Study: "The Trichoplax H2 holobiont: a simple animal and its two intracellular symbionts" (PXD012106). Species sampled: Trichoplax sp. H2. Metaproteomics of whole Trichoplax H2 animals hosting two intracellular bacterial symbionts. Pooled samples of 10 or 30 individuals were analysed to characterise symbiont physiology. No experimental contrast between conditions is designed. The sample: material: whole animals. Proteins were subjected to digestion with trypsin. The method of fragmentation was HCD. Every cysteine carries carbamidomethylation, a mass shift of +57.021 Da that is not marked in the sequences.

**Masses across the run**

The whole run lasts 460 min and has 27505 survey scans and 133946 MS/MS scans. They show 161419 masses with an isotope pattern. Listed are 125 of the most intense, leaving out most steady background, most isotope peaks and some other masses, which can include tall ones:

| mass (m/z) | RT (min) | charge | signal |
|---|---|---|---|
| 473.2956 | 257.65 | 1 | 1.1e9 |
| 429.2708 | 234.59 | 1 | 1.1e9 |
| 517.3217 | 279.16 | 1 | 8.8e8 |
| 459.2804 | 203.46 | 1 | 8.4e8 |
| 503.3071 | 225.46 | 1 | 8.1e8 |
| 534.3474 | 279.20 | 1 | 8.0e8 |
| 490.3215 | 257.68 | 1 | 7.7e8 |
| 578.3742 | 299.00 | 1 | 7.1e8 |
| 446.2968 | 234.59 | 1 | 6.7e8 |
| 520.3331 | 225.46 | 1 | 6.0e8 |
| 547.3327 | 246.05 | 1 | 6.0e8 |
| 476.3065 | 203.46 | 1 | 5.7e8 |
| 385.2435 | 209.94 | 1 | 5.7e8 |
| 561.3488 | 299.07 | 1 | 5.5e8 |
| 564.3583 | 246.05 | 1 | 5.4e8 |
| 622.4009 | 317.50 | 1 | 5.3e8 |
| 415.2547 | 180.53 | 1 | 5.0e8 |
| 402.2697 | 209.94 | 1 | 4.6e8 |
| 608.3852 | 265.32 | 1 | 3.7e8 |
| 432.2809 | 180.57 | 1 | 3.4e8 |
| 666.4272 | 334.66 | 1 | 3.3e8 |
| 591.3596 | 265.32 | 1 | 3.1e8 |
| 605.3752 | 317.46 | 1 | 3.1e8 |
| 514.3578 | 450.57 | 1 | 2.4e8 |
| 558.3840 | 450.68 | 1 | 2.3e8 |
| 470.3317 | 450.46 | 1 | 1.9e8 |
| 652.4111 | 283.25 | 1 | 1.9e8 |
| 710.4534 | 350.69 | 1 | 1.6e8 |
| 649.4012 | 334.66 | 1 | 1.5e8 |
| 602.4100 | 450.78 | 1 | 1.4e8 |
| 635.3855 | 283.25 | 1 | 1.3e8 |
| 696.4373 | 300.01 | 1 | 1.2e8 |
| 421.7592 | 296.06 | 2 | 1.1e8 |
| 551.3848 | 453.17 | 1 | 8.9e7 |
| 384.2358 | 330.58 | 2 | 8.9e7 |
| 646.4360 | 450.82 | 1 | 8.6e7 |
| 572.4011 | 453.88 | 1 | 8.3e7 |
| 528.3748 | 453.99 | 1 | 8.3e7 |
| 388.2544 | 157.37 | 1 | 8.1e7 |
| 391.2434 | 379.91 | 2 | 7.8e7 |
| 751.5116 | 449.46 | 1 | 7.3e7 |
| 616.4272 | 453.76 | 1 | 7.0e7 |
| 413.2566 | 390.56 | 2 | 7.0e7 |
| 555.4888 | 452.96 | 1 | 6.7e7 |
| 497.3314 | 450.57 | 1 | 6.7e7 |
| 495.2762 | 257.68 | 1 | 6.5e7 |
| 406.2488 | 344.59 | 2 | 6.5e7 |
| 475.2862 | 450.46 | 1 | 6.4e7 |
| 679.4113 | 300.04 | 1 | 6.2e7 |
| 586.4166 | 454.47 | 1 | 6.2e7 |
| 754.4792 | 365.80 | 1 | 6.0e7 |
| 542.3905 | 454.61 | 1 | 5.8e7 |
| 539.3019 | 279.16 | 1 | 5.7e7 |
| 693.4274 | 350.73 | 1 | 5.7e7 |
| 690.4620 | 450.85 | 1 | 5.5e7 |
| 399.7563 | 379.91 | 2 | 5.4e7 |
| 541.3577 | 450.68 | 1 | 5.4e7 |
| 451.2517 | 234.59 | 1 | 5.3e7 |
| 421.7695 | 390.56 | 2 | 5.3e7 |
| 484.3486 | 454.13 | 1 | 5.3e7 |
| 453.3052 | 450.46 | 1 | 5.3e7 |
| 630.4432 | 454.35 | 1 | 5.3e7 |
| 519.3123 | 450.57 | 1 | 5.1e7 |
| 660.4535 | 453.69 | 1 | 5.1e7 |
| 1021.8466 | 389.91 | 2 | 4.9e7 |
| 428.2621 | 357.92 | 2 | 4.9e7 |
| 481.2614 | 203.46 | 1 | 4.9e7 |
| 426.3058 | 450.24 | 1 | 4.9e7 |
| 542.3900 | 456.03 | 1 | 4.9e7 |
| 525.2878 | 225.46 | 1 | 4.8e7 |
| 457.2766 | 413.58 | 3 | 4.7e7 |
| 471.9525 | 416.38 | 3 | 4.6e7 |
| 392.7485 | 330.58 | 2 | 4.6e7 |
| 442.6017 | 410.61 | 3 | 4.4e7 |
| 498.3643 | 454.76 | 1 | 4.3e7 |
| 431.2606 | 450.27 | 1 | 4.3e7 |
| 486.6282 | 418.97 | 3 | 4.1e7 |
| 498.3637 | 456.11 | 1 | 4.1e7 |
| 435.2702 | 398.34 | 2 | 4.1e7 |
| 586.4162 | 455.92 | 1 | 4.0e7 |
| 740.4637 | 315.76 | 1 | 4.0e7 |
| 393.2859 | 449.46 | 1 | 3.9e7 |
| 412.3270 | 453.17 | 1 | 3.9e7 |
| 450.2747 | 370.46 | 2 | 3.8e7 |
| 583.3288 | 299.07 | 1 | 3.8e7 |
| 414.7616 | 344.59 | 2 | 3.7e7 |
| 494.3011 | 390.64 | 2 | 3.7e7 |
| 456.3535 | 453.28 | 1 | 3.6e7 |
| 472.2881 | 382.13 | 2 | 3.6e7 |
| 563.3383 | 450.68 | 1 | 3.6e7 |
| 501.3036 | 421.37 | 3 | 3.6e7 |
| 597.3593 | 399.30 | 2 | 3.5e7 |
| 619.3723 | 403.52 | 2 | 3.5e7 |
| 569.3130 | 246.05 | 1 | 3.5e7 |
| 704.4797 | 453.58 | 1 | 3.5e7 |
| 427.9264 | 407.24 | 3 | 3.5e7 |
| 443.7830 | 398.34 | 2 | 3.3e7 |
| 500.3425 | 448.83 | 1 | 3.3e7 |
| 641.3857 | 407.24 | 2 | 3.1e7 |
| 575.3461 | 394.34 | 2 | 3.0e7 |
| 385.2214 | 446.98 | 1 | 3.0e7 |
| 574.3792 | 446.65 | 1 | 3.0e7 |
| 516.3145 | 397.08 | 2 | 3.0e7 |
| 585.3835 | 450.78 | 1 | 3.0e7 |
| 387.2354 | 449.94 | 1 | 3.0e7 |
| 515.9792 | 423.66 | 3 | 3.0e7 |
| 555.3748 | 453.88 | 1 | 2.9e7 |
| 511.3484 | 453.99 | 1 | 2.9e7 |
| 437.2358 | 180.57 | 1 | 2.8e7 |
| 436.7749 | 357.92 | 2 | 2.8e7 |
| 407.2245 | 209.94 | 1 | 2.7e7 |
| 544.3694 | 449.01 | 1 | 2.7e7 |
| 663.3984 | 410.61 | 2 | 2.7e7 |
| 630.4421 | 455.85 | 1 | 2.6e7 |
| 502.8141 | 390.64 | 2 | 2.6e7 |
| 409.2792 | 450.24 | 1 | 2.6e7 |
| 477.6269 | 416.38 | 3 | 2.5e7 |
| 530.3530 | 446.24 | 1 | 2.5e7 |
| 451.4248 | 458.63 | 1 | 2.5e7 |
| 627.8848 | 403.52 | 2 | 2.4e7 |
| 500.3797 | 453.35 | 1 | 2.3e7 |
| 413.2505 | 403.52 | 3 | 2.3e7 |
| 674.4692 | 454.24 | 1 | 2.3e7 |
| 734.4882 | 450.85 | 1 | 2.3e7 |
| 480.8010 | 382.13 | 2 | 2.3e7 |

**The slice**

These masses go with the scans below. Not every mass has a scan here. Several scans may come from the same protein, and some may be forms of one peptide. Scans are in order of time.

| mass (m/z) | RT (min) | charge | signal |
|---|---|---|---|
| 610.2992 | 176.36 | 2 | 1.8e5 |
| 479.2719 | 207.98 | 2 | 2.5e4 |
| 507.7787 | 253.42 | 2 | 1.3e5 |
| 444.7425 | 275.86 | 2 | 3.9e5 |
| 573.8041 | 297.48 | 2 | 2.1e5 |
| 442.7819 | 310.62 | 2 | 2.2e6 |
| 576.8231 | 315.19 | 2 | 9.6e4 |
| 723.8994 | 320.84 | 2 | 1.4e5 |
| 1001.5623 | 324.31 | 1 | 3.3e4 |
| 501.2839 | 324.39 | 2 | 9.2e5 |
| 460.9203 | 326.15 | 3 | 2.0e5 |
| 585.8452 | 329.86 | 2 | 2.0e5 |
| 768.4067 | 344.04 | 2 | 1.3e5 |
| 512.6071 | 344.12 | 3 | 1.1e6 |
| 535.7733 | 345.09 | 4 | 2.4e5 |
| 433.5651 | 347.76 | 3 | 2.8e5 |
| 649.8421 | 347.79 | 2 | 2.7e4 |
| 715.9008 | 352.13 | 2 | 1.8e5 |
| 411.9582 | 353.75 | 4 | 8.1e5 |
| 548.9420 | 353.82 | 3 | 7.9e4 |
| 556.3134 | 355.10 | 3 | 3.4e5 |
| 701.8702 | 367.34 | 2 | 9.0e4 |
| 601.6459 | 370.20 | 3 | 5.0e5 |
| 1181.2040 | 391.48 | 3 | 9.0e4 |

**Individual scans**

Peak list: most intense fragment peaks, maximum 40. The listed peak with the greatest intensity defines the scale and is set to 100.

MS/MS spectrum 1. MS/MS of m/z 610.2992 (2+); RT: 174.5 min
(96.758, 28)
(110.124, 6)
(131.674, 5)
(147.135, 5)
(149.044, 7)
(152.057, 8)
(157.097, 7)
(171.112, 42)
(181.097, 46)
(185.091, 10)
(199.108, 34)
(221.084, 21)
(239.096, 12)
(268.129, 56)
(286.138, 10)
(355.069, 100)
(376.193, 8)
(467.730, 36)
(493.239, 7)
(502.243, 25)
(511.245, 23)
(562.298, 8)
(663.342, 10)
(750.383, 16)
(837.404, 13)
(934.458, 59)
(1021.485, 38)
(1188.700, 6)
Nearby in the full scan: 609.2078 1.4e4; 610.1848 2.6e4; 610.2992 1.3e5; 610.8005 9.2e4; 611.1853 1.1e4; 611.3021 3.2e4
Best candidate: PTSPSSTSVGSGR - near certain
Protein: Protein transport protein Sec61 subunit beta (TRIADDRAFT_35611, B3RRE1, Trichoplax adhaerens)
Peaks accounted for: int VG (157.097) | a2 (171.112) | b2-H2O (181.097) | int SP (185.091) | b2 (199.108) | b3-H2O (268.129) | b3 (286.138) | y4 (376.193) | y10^2 (467.730) | y11-H2O^2 (502.243) | y11^2 (511.245) | y6 (562.298) | y7 (663.342) | y8 (750.383) | y9 (837.404) | y10 (934.458) | y11 (1021.485)

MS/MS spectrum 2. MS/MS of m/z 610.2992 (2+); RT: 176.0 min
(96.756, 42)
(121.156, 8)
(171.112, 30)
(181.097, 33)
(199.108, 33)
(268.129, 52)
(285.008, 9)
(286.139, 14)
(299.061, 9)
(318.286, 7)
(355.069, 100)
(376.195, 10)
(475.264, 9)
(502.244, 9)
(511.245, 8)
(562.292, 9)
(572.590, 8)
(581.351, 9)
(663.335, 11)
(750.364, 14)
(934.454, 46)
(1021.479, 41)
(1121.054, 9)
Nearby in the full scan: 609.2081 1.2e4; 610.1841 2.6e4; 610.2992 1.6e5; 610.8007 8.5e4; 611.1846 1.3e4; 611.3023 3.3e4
The same precursor as scan 1, but 2 min later. Shared peaks include scan 1's b2, b3, y4, y6, y7, y10, y11 and y11^2.
Best candidate: PTSPSSTSVGSGR - near certain
Protein: Protein transport protein Sec61 subunit beta (TRIADDRAFT_35611, B3RRE1, Trichoplax adhaerens)
Peaks accounted for: a2 (171.112) | b2-H2O (181.097) | b2 (199.108) | b3-H2O (268.129) | b3 (286.139) | y4 (376.195) | y5 (475.264) | y11-H2O^2 (502.244) | y11^2 (511.245) | y6 (562.292) | y7 (663.335) | y8 (750.364) | y10 (934.454) | y11 (1021.479)

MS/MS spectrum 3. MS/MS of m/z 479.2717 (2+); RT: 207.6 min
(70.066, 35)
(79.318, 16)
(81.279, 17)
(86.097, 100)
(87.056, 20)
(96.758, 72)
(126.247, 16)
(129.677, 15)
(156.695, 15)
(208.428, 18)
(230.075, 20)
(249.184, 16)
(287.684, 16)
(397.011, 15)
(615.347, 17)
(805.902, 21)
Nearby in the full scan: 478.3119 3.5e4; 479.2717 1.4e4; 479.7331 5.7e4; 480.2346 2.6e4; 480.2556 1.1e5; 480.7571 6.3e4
Best candidate: unknown

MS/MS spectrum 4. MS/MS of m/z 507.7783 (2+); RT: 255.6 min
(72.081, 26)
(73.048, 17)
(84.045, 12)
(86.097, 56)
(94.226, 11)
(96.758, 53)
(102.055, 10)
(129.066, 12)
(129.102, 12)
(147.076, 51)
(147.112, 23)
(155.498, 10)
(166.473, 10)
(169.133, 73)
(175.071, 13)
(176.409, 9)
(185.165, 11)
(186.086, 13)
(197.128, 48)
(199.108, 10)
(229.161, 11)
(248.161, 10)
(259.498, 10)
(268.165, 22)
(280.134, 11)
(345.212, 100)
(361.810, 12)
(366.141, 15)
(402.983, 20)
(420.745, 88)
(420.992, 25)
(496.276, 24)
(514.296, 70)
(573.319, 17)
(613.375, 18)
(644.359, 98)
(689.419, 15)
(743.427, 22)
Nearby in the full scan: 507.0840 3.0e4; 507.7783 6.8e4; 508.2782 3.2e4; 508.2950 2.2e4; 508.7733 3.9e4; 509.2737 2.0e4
Best candidate: SSPVALDPTK - near certain
Protein: NADH-cytochrome b5 reductase (TRIADDRAFT_52127, B3RLU5, Trichoplax adhaerens)
Peaks accounted for: imm(V) (72.081) | imm(L/I) (86.097) | y1-H2O (129.102) | a2 (147.076) | y1 (147.112) | int PV-CO (169.133) | b2 (175.071) | int PV (197.128) | int PT (199.108) | y2 (248.161) | int PVA (268.165) | y3 (345.212) | y8^2 (420.745) | int PVALD (496.276) | y5 (573.319) | y6 (644.359) | y7 (743.427)

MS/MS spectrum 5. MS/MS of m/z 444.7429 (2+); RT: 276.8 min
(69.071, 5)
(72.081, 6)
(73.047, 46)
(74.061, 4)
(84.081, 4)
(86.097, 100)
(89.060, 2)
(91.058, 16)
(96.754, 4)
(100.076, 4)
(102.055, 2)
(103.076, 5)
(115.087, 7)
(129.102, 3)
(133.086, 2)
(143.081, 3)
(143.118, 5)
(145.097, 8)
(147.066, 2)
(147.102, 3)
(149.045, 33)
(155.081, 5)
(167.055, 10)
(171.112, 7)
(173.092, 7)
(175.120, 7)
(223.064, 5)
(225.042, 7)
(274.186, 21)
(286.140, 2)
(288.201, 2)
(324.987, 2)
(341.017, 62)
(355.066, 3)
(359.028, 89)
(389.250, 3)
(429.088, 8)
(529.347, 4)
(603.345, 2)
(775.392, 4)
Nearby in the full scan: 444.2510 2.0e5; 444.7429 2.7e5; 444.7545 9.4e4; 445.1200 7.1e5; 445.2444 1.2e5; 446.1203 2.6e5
Best candidate: IGDTIDVR - near certain
Protein: NADH-cytochrome b5 reductase (TRIADDRAFT_52127, B3RLU5, Trichoplax adhaerens)
Peaks accounted for: imm(V) (72.081) | imm(T) (74.061) | imm(L/I) (86.097) | a2 (143.118) | b2 (171.112) | y1 (175.120) | y2 (274.186) | b3 (286.140) | y5 (603.345) | y7 (775.392)

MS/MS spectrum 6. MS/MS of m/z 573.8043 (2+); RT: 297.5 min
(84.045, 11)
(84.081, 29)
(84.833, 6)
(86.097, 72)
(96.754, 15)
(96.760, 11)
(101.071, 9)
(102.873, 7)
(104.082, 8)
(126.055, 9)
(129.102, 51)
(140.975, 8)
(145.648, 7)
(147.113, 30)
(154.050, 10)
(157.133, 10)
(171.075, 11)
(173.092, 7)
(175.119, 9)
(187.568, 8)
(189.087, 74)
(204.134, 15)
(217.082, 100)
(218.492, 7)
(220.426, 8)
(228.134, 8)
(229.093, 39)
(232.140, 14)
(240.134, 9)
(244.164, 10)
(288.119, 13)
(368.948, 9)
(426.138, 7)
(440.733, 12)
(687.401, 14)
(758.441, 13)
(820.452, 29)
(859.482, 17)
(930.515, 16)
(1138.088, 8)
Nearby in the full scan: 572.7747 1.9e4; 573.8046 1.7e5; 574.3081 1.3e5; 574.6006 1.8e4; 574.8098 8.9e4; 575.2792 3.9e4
Best candidate: SEATAIQELGK - near certain
Protein: Death domain-containing protein (TRIADDRAFT_59575, B3S614, Trichoplax adhaerens)
Peaks accounted for: imm(E-H2O) (84.045) | imm(K-NH3) (84.081) | imm(L/I) (86.097) | imm(Q) (101.071) | y1-H2O (129.102) | y1 (147.113) | int AT (173.092) | a2 (189.087) | y2 (204.134) | b2 (217.082) | b3 (288.119) | y6 (687.401) | y7 (758.441) | y8 (859.482)

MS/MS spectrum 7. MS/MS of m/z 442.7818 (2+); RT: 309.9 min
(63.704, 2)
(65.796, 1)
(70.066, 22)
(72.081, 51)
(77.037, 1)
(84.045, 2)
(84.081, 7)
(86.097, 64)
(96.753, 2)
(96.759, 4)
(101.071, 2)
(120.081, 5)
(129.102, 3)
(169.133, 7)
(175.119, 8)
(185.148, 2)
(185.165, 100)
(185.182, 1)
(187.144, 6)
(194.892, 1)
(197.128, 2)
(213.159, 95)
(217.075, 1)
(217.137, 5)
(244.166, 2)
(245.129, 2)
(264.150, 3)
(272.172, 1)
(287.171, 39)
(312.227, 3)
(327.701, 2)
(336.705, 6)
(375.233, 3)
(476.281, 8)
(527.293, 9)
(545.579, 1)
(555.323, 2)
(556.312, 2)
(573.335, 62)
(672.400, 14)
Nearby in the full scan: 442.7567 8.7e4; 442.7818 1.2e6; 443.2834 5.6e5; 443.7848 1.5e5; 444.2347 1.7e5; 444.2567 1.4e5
Best candidate: VIVPTISR - near certain
Protein: CUB domain-containing protein (TRIADDRAFT_55983, B3RTN0, Trichoplax adhaerens)
Peaks accounted for: imm(P) (70.066) | imm(V) (72.081) | imm(L/I) (86.097) | int VP-CO (169.133) | y1 (175.119) | a2 (185.165) | int VP (197.128) | b2 (213.159) | y5^2 (287.171) | b3 (312.227) | y6-H2O^2 (327.701) | y6^2 (336.705) | y3 (375.233) | y4 (476.281) | y5-H2O (555.323) | y5-NH3 (556.312) | y5 (573.335) | y6 (672.400)

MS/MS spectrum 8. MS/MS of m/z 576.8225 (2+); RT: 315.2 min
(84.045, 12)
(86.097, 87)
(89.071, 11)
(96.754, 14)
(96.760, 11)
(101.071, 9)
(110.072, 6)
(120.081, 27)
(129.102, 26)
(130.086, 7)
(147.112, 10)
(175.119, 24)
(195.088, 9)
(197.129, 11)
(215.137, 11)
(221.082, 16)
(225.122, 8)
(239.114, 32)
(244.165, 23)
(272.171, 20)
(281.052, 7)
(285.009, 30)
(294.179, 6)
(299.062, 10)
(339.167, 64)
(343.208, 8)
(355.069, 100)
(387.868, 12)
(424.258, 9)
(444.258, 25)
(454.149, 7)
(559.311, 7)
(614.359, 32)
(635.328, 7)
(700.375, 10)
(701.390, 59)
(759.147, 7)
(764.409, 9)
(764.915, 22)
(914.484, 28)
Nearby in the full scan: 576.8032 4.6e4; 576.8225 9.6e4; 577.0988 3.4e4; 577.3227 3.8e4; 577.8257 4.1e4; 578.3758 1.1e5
Best candidate: (pyro)-QLNLSGITAPR - near certain
Protein: Staphylococcal nuclease domain-containing protein 1 (TRIADDRAFT_49990, B3RRQ5, Trichoplax adhaerens)
Peaks accounted for: a1 (84.045) | imm(L/I) (86.097) | imm(Q) (101.071) | y1 (175.119) | a2 (197.129) | int IT (215.137) | b2 (225.122) | y2 (272.171) | b3 (339.167) | y3 (343.208) | y4 (444.258) | y6 (614.359) | y7 (701.390)

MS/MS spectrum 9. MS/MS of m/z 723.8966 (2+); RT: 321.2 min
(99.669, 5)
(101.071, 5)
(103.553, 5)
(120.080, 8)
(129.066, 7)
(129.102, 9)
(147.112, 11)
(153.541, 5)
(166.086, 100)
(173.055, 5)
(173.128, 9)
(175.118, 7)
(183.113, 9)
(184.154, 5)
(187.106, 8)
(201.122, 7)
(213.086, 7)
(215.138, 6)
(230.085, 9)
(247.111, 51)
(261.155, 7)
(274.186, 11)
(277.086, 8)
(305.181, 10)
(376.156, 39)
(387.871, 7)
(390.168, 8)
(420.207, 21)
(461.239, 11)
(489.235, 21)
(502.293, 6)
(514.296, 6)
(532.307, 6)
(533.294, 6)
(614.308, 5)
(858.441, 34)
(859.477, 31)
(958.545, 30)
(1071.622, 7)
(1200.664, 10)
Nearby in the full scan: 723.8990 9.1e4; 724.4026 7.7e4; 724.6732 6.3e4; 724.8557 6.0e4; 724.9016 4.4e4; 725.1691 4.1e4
Best candidate: VM(ox)EIVNADTIVVK - very likely
Protein: Staphylococcal nuclease domain-containing protein 1 (TRIADDRAFT_49990, B3RRQ5, Trichoplax adhaerens)
Peaks accounted for: y1-H2O (129.102) | y1 (147.112) | b2-CH4SO (183.113) | b2 (247.111) | b3 (376.156) | int M(ox)EI (390.168) | a4 (461.239) | b4 (489.235) | y8 (859.477) | y9 (958.545) | y10 (1071.622) | y11 (1200.664)

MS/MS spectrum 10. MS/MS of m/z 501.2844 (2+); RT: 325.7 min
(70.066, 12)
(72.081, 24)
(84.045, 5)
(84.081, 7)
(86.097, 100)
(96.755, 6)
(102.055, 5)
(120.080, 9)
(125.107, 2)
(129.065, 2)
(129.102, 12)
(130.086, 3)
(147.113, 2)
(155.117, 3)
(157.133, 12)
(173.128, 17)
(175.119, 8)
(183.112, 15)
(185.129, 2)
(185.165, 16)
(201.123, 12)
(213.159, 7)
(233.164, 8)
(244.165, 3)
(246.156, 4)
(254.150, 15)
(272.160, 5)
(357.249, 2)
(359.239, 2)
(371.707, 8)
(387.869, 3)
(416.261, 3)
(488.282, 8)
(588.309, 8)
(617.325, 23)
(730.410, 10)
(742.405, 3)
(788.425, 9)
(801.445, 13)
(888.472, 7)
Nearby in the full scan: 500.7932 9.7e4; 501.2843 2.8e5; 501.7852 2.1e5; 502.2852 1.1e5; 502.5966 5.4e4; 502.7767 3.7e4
Best candidate: LSAIEEIAR - near certain
Protein: Staphylococcal nuclease domain-containing protein 1 (TRIADDRAFT_49990, B3RRQ5, Trichoplax adhaerens)
Peaks accounted for: imm(E-H2O) (84.045) | imm(L/I) (86.097) | imm(E) (102.055) | int AI-CO (157.133) | a2 (173.128) | y1 (175.119) | b2-H2O (183.112) | int AI (185.129) | b2 (201.123) | a3 (244.165) | y2 (246.156) | b3-H2O (254.150) | b3 (272.160) | y3 (359.239) | y4 (488.282) | y5 (617.325) | y6 (730.410) | y7 (801.445) | y8 (888.472)

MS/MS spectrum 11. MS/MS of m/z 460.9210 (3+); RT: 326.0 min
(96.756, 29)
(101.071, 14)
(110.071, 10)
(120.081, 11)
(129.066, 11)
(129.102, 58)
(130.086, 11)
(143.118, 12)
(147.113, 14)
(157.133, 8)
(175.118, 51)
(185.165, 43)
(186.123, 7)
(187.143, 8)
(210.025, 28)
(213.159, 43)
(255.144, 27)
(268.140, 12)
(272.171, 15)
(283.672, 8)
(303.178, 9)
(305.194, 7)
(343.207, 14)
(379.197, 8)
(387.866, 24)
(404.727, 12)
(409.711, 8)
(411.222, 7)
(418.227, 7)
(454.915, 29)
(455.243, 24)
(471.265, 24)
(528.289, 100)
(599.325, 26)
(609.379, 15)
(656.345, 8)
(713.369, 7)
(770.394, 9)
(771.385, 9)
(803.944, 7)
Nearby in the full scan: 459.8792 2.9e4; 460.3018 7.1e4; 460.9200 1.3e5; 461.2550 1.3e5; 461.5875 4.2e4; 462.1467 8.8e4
Best candidate: QRKPTGGGAGGAAPR - near certain
Protein: Protein transport protein Sec61 subunit beta (TRIADDRAFT_35611, B3RRE1, Trichoplax adhaerens)
Peaks accounted for: a1 (101.071) | int GA (129.066) | y1 (175.118) | y2-NH3 (255.144) | b2-NH3 (268.140) | y2 (272.171) | y3 (343.207) | b9-H2O^2 (418.227) | parent-H2O^3 (454.915) | parent-NH3^3 (455.243) | y5 (471.265) | y6 (528.289) | y7 (599.325) | y8 (656.345) | y9 (713.369) | y10 (770.394)

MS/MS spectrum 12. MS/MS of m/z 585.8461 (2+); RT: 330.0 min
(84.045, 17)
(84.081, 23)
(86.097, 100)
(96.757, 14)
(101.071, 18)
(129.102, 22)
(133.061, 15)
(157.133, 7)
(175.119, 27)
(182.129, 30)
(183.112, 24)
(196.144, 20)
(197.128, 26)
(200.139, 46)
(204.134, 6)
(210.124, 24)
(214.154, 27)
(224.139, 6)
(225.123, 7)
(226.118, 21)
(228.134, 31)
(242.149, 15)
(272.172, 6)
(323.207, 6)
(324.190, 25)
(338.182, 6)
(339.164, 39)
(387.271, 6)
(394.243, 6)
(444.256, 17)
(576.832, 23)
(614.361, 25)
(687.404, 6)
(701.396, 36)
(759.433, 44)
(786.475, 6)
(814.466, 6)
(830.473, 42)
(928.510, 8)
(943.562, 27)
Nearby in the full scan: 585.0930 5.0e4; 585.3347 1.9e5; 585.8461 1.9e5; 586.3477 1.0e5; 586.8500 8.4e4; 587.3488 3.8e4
Best candidate: QVLAGDSIIVR - near certain
Protein: Staphylococcal nuclease domain-containing protein 1 (TRIADDRAFT_49990, B3RRQ5, Trichoplax adhaerens)
Peaks accounted for: imm(Q-NH3) (84.045) | imm(L/I) (86.097) | a1 (101.071) | y1 (175.119) | a2 (200.139) | b2-H2O (210.124) | b2 (228.134) | int LAG (242.149) | b3-H2O (323.207) | b3-NH3 (324.190) | y3 (387.271) | b4-H2O (394.243) | y7 (759.433) | y8 (830.473) | y9 (943.562)

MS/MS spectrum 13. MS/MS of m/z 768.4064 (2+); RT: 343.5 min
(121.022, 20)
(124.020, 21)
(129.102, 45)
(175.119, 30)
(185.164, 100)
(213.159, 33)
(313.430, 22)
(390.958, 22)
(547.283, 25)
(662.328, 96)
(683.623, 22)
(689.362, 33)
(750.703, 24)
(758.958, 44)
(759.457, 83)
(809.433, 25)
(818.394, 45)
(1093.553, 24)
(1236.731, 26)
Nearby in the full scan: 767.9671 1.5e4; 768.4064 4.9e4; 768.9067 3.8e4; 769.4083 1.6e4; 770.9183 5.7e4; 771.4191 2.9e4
Best candidate: LVTEFKESENIAR - very likely
Protein: Staphylococcal nuclease domain-containing protein 1 (TRIADDRAFT_49990, B3RRQ5, Trichoplax adhaerens)
Peaks accounted for: y1 (175.119) | a2 (185.164) | b2 (213.159) | y9^2 (547.283) | y11^2 (662.328) | y6 (689.362) | y7 (818.394) | y9 (1093.553)

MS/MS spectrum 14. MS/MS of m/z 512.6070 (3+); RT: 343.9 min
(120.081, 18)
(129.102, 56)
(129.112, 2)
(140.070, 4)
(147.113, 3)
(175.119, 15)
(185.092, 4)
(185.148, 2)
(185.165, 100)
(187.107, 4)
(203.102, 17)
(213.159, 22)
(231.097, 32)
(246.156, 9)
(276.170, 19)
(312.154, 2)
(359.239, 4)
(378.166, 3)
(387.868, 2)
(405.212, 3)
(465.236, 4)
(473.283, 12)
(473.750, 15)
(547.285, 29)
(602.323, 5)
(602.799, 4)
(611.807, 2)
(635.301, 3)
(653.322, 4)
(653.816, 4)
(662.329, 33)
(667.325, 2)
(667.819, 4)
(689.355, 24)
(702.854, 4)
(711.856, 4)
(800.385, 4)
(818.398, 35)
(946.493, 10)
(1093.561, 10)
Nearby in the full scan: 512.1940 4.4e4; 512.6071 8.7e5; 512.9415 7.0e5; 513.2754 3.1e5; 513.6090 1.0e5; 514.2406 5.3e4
Same neutral mass as scan 13, at another charge and at about the same time. Shared peaks include that scan's b2, y1, y6, y7, y9, y9^2 and y11^2.
Best candidate: LVTEFKESENIAR - near certain
Protein: Staphylococcal nuclease domain-containing protein 1 (TRIADDRAFT_49990, B3RRQ5, Trichoplax adhaerens)
Peaks accounted for: imm(F) (120.081) | imm(R) (129.112) | y1 (175.119) | a2 (185.165) | int TE-CO (203.102) | b2 (213.159) | int TE (231.097) | y2 (246.156) | int FK (276.170) | y3 (359.239) | int TEF (378.166) | int EFK (405.212) | y8-NH3^2 (465.236) | y4 (473.283) | y8^2 (473.750) | y9^2 (547.285) | y5 (602.323) | y10-H2O^2 (602.799) | y10^2 (611.807) | y11-H2O^2 (653.322) | y11-NH3^2 (653.816) | y11^2 (662.329) | y6 (689.355) | y12-H2O^2 (702.854) | y12^2 (711.856) | y7-H2O (800.385) | y7 (818.398) | y8 (946.493) | y9 (1093.561)

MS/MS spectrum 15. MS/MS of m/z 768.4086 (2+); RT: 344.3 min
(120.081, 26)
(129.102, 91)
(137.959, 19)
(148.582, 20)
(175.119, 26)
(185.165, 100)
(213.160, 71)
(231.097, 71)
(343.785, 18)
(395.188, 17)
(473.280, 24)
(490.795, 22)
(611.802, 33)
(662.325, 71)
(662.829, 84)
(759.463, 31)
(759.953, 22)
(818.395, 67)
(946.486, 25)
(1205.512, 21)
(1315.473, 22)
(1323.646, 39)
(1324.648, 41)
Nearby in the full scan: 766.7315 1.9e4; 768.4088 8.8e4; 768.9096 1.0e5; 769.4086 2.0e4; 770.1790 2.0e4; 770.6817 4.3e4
The same neutral mass as scan 14, at another charge and at about the same time. Recurring here: that scan's b2, y1, y4, y7, y8, y10^2 and y11^2.
Best candidate: LVTEFKESENIAR - near certain
Protein: Staphylococcal nuclease domain-containing protein 1 (TRIADDRAFT_49990, B3RRQ5, Trichoplax adhaerens)
Peaks accounted for: imm(F) (120.081) | y1 (175.119) | a2 (185.165) | b2 (213.160) | int TE (231.097) | y4 (473.280) | y10^2 (611.802) | y11^2 (662.325) | y11^2 iso1 (662.829) | y7 (818.395) | y8 (946.486) | y11 (1323.646) | y11 iso1 (1324.648)

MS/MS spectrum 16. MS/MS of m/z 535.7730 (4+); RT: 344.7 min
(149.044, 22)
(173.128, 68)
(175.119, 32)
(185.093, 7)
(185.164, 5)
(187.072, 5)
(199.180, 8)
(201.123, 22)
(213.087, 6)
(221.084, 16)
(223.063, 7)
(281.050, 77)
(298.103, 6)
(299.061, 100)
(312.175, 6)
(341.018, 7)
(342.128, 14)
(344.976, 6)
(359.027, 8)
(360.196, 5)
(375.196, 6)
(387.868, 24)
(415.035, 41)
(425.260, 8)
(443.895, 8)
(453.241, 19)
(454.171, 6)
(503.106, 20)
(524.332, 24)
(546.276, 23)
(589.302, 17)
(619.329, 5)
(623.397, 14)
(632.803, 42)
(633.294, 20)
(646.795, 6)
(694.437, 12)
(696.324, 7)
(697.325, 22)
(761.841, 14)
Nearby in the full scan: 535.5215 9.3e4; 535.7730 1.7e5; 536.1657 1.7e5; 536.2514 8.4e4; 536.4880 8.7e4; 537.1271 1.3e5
Best candidate: TVQGEGDSKPTDETAVVLHR at M+1 - very likely
Protein: Alpha-mannosidase (TRIADDRAFT_60265, B3S7R6, Trichoplax adhaerens)
Peaks accounted for: a2 (173.128) | y1 (175.119) | b2 (201.123) | y2 (312.175) | y3 (425.260) | y4 (524.332) | y11^2 (619.329) | y5 (623.397) | y6 (694.437)

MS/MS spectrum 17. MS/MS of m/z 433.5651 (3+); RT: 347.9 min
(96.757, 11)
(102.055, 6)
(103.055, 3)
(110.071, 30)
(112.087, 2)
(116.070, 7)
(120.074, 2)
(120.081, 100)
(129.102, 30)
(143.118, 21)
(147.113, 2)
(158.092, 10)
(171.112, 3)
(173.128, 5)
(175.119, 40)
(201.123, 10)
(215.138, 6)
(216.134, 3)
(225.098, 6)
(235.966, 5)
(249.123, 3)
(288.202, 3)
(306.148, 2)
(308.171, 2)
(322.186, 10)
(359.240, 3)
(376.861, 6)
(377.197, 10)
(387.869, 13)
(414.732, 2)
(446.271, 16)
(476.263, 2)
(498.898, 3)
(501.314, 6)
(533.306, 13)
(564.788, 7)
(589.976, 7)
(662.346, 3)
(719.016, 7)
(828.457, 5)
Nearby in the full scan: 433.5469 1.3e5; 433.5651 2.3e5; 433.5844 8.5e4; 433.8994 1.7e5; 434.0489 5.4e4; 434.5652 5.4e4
Best candidate: GLHSKNESSALR - near certain
Protein: Staphylococcal nuclease domain-containing protein 1 (TRIADDRAFT_49990, B3RRQ5, Trichoplax adhaerens)
Peaks accounted for: imm(E) (102.055) | imm(H) (110.071) | imm(R-NH3) (112.087) | a2 (143.118) | y1-NH3 (158.092) | b2 (171.112) | y1 (175.119) | y2 (288.202) | b3 (308.171) | y3 (359.240) | y10^3 (376.861) | b4-H2O (377.197) | y4 (446.271) | y5 (533.306) | y10^2 (564.788) | y6 (662.346)

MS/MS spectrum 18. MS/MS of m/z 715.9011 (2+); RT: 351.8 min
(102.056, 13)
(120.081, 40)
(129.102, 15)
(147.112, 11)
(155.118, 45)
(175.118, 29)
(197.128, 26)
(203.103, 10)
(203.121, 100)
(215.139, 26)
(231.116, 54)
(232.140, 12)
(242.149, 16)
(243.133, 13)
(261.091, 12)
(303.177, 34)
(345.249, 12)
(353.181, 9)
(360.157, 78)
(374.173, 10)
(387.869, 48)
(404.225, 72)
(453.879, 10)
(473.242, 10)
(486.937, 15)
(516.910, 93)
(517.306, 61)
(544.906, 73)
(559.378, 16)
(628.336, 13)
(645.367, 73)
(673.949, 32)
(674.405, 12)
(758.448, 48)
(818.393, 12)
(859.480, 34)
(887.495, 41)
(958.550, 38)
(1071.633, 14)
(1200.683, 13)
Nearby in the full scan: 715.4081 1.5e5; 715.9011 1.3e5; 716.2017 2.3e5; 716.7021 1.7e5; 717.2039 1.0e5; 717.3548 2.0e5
Relative to scan 9, the neutral mass is about 15.99 Da lighter. Recurring here: that scan's y1, y8, y9, y10 and y11. Moved by the same mass: scan 9's b2 to 231.116, b3 to 360.157, b4 to 473.242.
Best candidate: VMEIVNADTIVVK - near certain
Protein: Staphylococcal nuclease domain-containing protein 1 (TRIADDRAFT_49990, B3RRQ5, Trichoplax adhaerens)
Peaks accounted for: imm(E) (102.056) | y1-H2O (129.102) | y1 (147.112) | a2 (203.121) | b2 (231.116) | y3 (345.249) | b3 (360.157) | int MEI (374.173) | b4 (473.242) | y5 (559.378) | y6 (674.405) | y8 (859.480) | y9 (958.550) | y10 (1071.633) | y11 (1200.683)

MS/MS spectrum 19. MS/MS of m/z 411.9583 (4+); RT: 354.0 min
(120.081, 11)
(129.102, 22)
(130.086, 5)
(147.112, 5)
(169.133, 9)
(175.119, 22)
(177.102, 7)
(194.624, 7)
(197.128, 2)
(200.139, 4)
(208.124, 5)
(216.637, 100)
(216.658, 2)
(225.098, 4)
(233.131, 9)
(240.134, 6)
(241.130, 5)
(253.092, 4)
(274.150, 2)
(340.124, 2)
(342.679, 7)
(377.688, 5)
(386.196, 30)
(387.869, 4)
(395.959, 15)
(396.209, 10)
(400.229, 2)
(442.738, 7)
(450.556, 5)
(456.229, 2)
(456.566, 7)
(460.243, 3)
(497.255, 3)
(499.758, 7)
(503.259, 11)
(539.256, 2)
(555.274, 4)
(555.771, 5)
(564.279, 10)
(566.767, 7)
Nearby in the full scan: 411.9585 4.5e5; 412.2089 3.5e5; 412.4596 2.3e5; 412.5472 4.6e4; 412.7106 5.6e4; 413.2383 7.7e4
Best candidate: M(ox)IEKENISHDTRR - near certain
Protein: NADH-cytochrome b5 reductase (TRIADDRAFT_52127, B3RLU5, Trichoplax adhaerens)
Peaks accounted for: y1 (175.119) | b2-CH4SO (197.128) | y3-NH3^2 (208.124) | y3^2 (216.637) | int SH (225.098) | a2 (233.131) | int HD (253.092) | y4^2 (274.150) | int SHD (340.124) | y5^2 (342.679) | y6^2 (386.196) | parent-CH4SO^4 (395.959) | parent-CH4SO^4 iso1 (396.209) | y7^2 (442.738) | y8^2 (499.758) | y9-H2O^2 (555.274) | y9-NH3^2 (555.771) | y9^2 (564.279)

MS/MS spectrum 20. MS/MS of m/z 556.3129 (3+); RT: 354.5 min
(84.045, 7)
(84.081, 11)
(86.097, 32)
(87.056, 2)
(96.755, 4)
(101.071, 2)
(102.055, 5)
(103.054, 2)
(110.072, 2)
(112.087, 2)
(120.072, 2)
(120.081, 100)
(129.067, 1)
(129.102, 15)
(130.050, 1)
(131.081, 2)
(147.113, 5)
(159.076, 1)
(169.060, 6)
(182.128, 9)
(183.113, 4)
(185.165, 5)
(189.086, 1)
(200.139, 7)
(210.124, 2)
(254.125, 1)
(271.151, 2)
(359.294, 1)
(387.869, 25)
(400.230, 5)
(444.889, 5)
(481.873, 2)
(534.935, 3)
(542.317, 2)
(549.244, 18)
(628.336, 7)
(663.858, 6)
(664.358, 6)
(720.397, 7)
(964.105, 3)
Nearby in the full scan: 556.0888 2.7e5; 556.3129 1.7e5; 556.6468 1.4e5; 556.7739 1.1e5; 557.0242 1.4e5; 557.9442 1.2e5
Best candidate: QVLAGDSIIVRDQPR - very likely
Protein: Staphylococcal nuclease domain-containing protein 1 (TRIADDRAFT_49990, B3RRQ5, Trichoplax adhaerens)
Peaks accounted for: imm(Q-NH3) (84.045) | imm(L/I) (86.097) | a1 (101.071) | imm(R-NH3) (112.087) | a2 (200.139) | b2-H2O (210.124) | y3 (400.230) | y9^2 (542.317) | y11^2 (628.336) | y12^2 (663.858) | y12^2 iso1 (664.358) | y13^2 (720.397)

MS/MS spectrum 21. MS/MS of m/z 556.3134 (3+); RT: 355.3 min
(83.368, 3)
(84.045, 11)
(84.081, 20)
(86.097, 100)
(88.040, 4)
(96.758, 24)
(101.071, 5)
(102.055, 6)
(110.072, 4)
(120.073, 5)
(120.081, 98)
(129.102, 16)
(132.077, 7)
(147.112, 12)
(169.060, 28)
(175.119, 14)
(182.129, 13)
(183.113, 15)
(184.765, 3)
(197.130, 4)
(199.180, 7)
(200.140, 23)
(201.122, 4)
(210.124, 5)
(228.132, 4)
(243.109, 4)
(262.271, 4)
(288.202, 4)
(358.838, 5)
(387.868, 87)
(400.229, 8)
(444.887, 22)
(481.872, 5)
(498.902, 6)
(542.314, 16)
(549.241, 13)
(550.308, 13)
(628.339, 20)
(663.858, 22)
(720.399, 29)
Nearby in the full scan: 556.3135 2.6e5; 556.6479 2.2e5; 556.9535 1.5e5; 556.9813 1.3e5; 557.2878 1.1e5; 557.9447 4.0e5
Same precursor as scan 20. Recurring here: that scan's y3, y9^2, y11^2, y12^2 and y13^2.
Best candidate: QVLAGDSIIVRDQPR - very likely
Protein: Staphylococcal nuclease domain-containing protein 1 (TRIADDRAFT_49990, B3RRQ5, Trichoplax adhaerens)
Peaks accounted for: imm(Q-NH3) (84.045) | imm(L/I) (86.097) | imm(D) (88.040) | a1 (101.071) | y1 (175.119) | a2 (200.140) | b2-H2O (210.124) | b2 (228.132) | y3 (400.229) | y9^2 (542.314) | parent-H2O^3 (550.308) | y11^2 (628.339) | y12^2 (663.858) | y13^2 (720.399)

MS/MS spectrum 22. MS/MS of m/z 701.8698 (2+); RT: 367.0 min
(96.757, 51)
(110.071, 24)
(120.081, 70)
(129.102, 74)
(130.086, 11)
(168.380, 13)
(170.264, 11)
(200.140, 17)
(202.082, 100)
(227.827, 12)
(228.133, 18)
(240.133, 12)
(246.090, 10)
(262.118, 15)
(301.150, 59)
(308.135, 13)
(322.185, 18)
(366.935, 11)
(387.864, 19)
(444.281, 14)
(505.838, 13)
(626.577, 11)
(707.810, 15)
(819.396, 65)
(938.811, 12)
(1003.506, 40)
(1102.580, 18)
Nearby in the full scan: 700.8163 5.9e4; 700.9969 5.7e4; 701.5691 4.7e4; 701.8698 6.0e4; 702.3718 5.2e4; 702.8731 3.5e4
Best candidate: SNVVLAPLGDDFR - very likely
Protein: Alpha-mannosidase (TRIADDRAFT_60265, B3S7R6, Trichoplax adhaerens)
Peaks accounted for: imm(F) (120.081) | b2 (202.082) | b3 (301.150) | y2 (322.185) | y7 (819.396) | y9 (1003.506) | y10 (1102.580)

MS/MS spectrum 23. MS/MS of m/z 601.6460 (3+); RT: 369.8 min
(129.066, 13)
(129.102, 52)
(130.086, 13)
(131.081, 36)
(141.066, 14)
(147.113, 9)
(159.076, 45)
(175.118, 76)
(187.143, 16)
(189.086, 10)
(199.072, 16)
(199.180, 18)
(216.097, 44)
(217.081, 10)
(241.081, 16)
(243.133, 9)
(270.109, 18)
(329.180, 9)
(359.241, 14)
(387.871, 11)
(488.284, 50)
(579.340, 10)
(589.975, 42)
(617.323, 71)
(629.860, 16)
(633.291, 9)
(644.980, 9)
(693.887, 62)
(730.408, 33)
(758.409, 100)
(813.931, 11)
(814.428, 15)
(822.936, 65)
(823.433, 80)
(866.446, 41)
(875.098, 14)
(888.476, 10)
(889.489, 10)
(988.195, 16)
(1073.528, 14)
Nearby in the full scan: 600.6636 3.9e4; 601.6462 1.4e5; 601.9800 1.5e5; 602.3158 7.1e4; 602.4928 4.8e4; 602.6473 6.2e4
Compared with scan 10, this peptide measures about 801.36 Da heavier. The peaks in common include that scan's y1, y3, y4, y5, y6 and y8. Moved by the same mass: scan 10's b3 to 1073.528 (b10 here).
Best candidate: ASEEQTRLSAIEEIAR - near certain
Protein: Staphylococcal nuclease domain-containing protein 1 (TRIADDRAFT_49990, B3RRQ5, Trichoplax adhaerens)
Peaks accounted for: a2 (131.081) | b2-H2O (141.066) | b2 (159.076) | y1 (175.118) | int SE-CO (189.086) | int SE-H2O (199.072) | int SE (217.081) | int IE (243.133) | b3-H2O (270.109) | y3 (359.241) | y4 (488.284) | y10^2 (579.340) | y5 (617.323) | y11^2 (629.860) | y12^2 (693.887) | y6 (730.408) | y13^2 (758.409) | y14-H2O^2 (813.931) | y14-NH3^2 (814.428) | y14^2 (822.936) | y14^2 iso1 (823.433) | y15^2 (866.446) | y8 (888.476) | b10 (1073.528)

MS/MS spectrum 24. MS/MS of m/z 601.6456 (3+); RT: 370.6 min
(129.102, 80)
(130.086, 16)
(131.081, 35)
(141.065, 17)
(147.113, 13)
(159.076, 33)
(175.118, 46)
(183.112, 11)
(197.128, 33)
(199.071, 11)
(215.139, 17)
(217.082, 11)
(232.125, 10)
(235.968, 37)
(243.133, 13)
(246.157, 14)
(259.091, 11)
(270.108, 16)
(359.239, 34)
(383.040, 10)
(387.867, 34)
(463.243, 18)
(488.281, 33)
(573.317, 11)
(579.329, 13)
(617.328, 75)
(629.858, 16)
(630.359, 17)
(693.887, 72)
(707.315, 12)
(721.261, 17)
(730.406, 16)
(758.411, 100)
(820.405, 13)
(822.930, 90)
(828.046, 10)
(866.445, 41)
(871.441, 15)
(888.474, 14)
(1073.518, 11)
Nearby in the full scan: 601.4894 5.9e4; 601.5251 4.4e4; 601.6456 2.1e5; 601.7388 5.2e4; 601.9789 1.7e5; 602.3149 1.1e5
Same precursor as scan 23. Recurring here: that scan's y6, y8, y10^2, y11^2, y12^2, y13^2, y14^2 and y15^2.
Best candidate: ASEEQTRLSAIEEIAR - near certain
Protein: Staphylococcal nuclease domain-containing protein 1 (TRIADDRAFT_49990, B3RRQ5, Trichoplax adhaerens)
Peaks accounted for: a2 (131.081) | b2-H2O (141.065) | b2 (159.076) | y1 (175.118) | int SE-H2O (199.071) | int IE-CO (215.139) | int SE (217.082) | int IE (243.133) | y2 (246.157) | int EE (259.091) | b3-H2O (270.108) | y3 (359.239) | y4 (488.281) | y10^2 (579.329) | y5 (617.328) | y11^2 (629.858) | y11^2 iso1 (630.359) | y12^2 (693.887) | y6 (730.406) | y13^2 (758.411) | y14^2 (822.930) | y15^2 (866.445) | y8-NH3 (871.441) | y8 (888.474) | b10 (1073.518)

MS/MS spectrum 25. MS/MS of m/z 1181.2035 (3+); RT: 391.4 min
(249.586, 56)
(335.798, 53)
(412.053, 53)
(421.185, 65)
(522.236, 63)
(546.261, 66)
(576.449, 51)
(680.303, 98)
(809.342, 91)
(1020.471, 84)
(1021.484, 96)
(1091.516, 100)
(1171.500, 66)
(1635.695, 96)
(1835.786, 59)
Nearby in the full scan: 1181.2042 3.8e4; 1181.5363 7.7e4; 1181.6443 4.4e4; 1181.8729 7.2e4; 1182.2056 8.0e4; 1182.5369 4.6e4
Best candidate: RTDCTSTVVASSDEVVTVTFSEFDVESATNCK - toss-up
Protein: CUB domain-containing protein (TRIADDRAFT_55983, B3RTN0, Trichoplax adhaerens), if the peptide is right
Peaks accounted for: y3 (421.185) | y4 (522.236) | b10^2 (546.261) | y6 (680.303) | y7 (809.342) | b9 (1020.471) | b10 (1091.516)

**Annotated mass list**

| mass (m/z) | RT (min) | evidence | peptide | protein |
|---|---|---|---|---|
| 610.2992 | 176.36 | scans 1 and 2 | PTSPSSTSVGSGR | Protein transport protein Sec61 subunit beta (B3RRE1) |
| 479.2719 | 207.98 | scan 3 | no label | - |
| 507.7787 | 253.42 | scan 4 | SSPVALDPTK | NADH-cytochrome b5 reductase (B3RLU5) |
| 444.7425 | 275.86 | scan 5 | IGDTIDVR | NADH-cytochrome b5 reductase (B3RLU5) |
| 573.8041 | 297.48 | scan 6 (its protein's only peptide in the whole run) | SEATAIQELGK | Death domain-containing protein (B3S614) (rests on one peptide) |
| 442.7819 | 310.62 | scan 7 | VIVPTISR | CUB domain-containing protein (B3RTN0) |
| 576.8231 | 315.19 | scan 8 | (pyro)-QLNLSGITAPR | Staphylococcal nuclease domain-containing protein 1 (B3RRQ5) |
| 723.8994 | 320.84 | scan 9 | VM(ox)EIVNADTIVVK | Staphylococcal nuclease domain-containing protein 1 (B3RRQ5) |
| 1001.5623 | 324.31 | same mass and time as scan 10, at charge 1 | LSAIEEIAR | Staphylococcal nuclease domain-containing protein 1 (B3RRQ5) |
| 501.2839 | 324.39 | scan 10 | LSAIEEIAR | Staphylococcal nuclease domain-containing protein 1 (B3RRQ5) |
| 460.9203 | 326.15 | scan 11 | QRKPTGGGAGGAAPR | Protein transport protein Sec61 subunit beta (B3RRE1) |
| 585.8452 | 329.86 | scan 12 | QVLAGDSIIVR | Staphylococcal nuclease domain-containing protein 1 (B3RRQ5) |
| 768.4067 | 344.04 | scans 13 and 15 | LVTEFKESENIAR | Staphylococcal nuclease domain-containing protein 1 (B3RRQ5) |
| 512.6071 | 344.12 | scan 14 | LVTEFKESENIAR | Staphylococcal nuclease domain-containing protein 1 (B3RRQ5) |
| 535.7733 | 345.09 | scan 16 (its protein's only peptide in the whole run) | TVQGEGDSKPTDETAVVLHR at M+1 | Alpha-mannosidase (B3S7R6) (rests on one peptide) |
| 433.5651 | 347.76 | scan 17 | GLHSKNESSALR | Staphylococcal nuclease domain-containing protein 1 (B3RRQ5) |
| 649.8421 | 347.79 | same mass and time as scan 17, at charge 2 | GLHSKNESSALR | Staphylococcal nuclease domain-containing protein 1 (B3RRQ5) |
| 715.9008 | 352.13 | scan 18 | VMEIVNADTIVVK | Staphylococcal nuclease domain-containing protein 1 (B3RRQ5) |
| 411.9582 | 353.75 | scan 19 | M(ox)IEKENISHDTRR | NADH-cytochrome b5 reductase (B3RLU5) |
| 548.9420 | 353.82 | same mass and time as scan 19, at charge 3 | M(ox)IEKENISHDTRR | NADH-cytochrome b5 reductase (B3RLU5) |
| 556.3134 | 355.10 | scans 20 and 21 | QVLAGDSIIVRDQPR | Staphylococcal nuclease domain-containing protein 1 (B3RRQ5) |
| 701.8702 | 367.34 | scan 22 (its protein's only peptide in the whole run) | SNVVLAPLGDDFR | Alpha-mannosidase (B3S7R6) (rests on one peptide) |
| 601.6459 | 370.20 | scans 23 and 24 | ASEEQTRLSAIEEIAR | Staphylococcal nuclease domain-containing protein 1 (B3RRQ5) |
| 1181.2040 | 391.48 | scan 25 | RTDCTSTVVASSDEVVTVTFSEFDVESATNCK (uncertain) | CUB domain-containing protein (B3RTN0), if the peptide is right |

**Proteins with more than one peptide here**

- Scans 1, 2 and 11: 2 peptides of Protein transport protein Sec61 subunit beta (TRIADDRAFT_35611, B3RRE1, Trichoplax adhaerens). These scans cover residues 2-14 and 31-45 of its 95 residues.
- Scans 4, 5 and 19: 3 peptides of NADH-cytochrome b5 reductase (TRIADDRAFT_52127, B3RLU5, Trichoplax adhaerens). These scans cover residues 105-114, 120-132 and 209-216 of its 381 residues.
- Scans 8, 9, 10, 12, 13, 14, 15, 17, 18, 20, 21, 23 and 24: 8 peptides of Staphylococcal nuclease domain-containing protein 1 (TRIADDRAFT_49990, B3RRQ5, Trichoplax adhaerens). These scans cover residues 14-28, 36-46, 124-139, 309-321, 383-394 and 757-769 of its 793 residues.
- Scans 16 and 22: 2 peptides of Alpha-mannosidase (TRIADDRAFT_60265, B3S7R6, Trichoplax adhaerens). These scans cover residues 386-398 and 1022-1041 of its 1113 residues.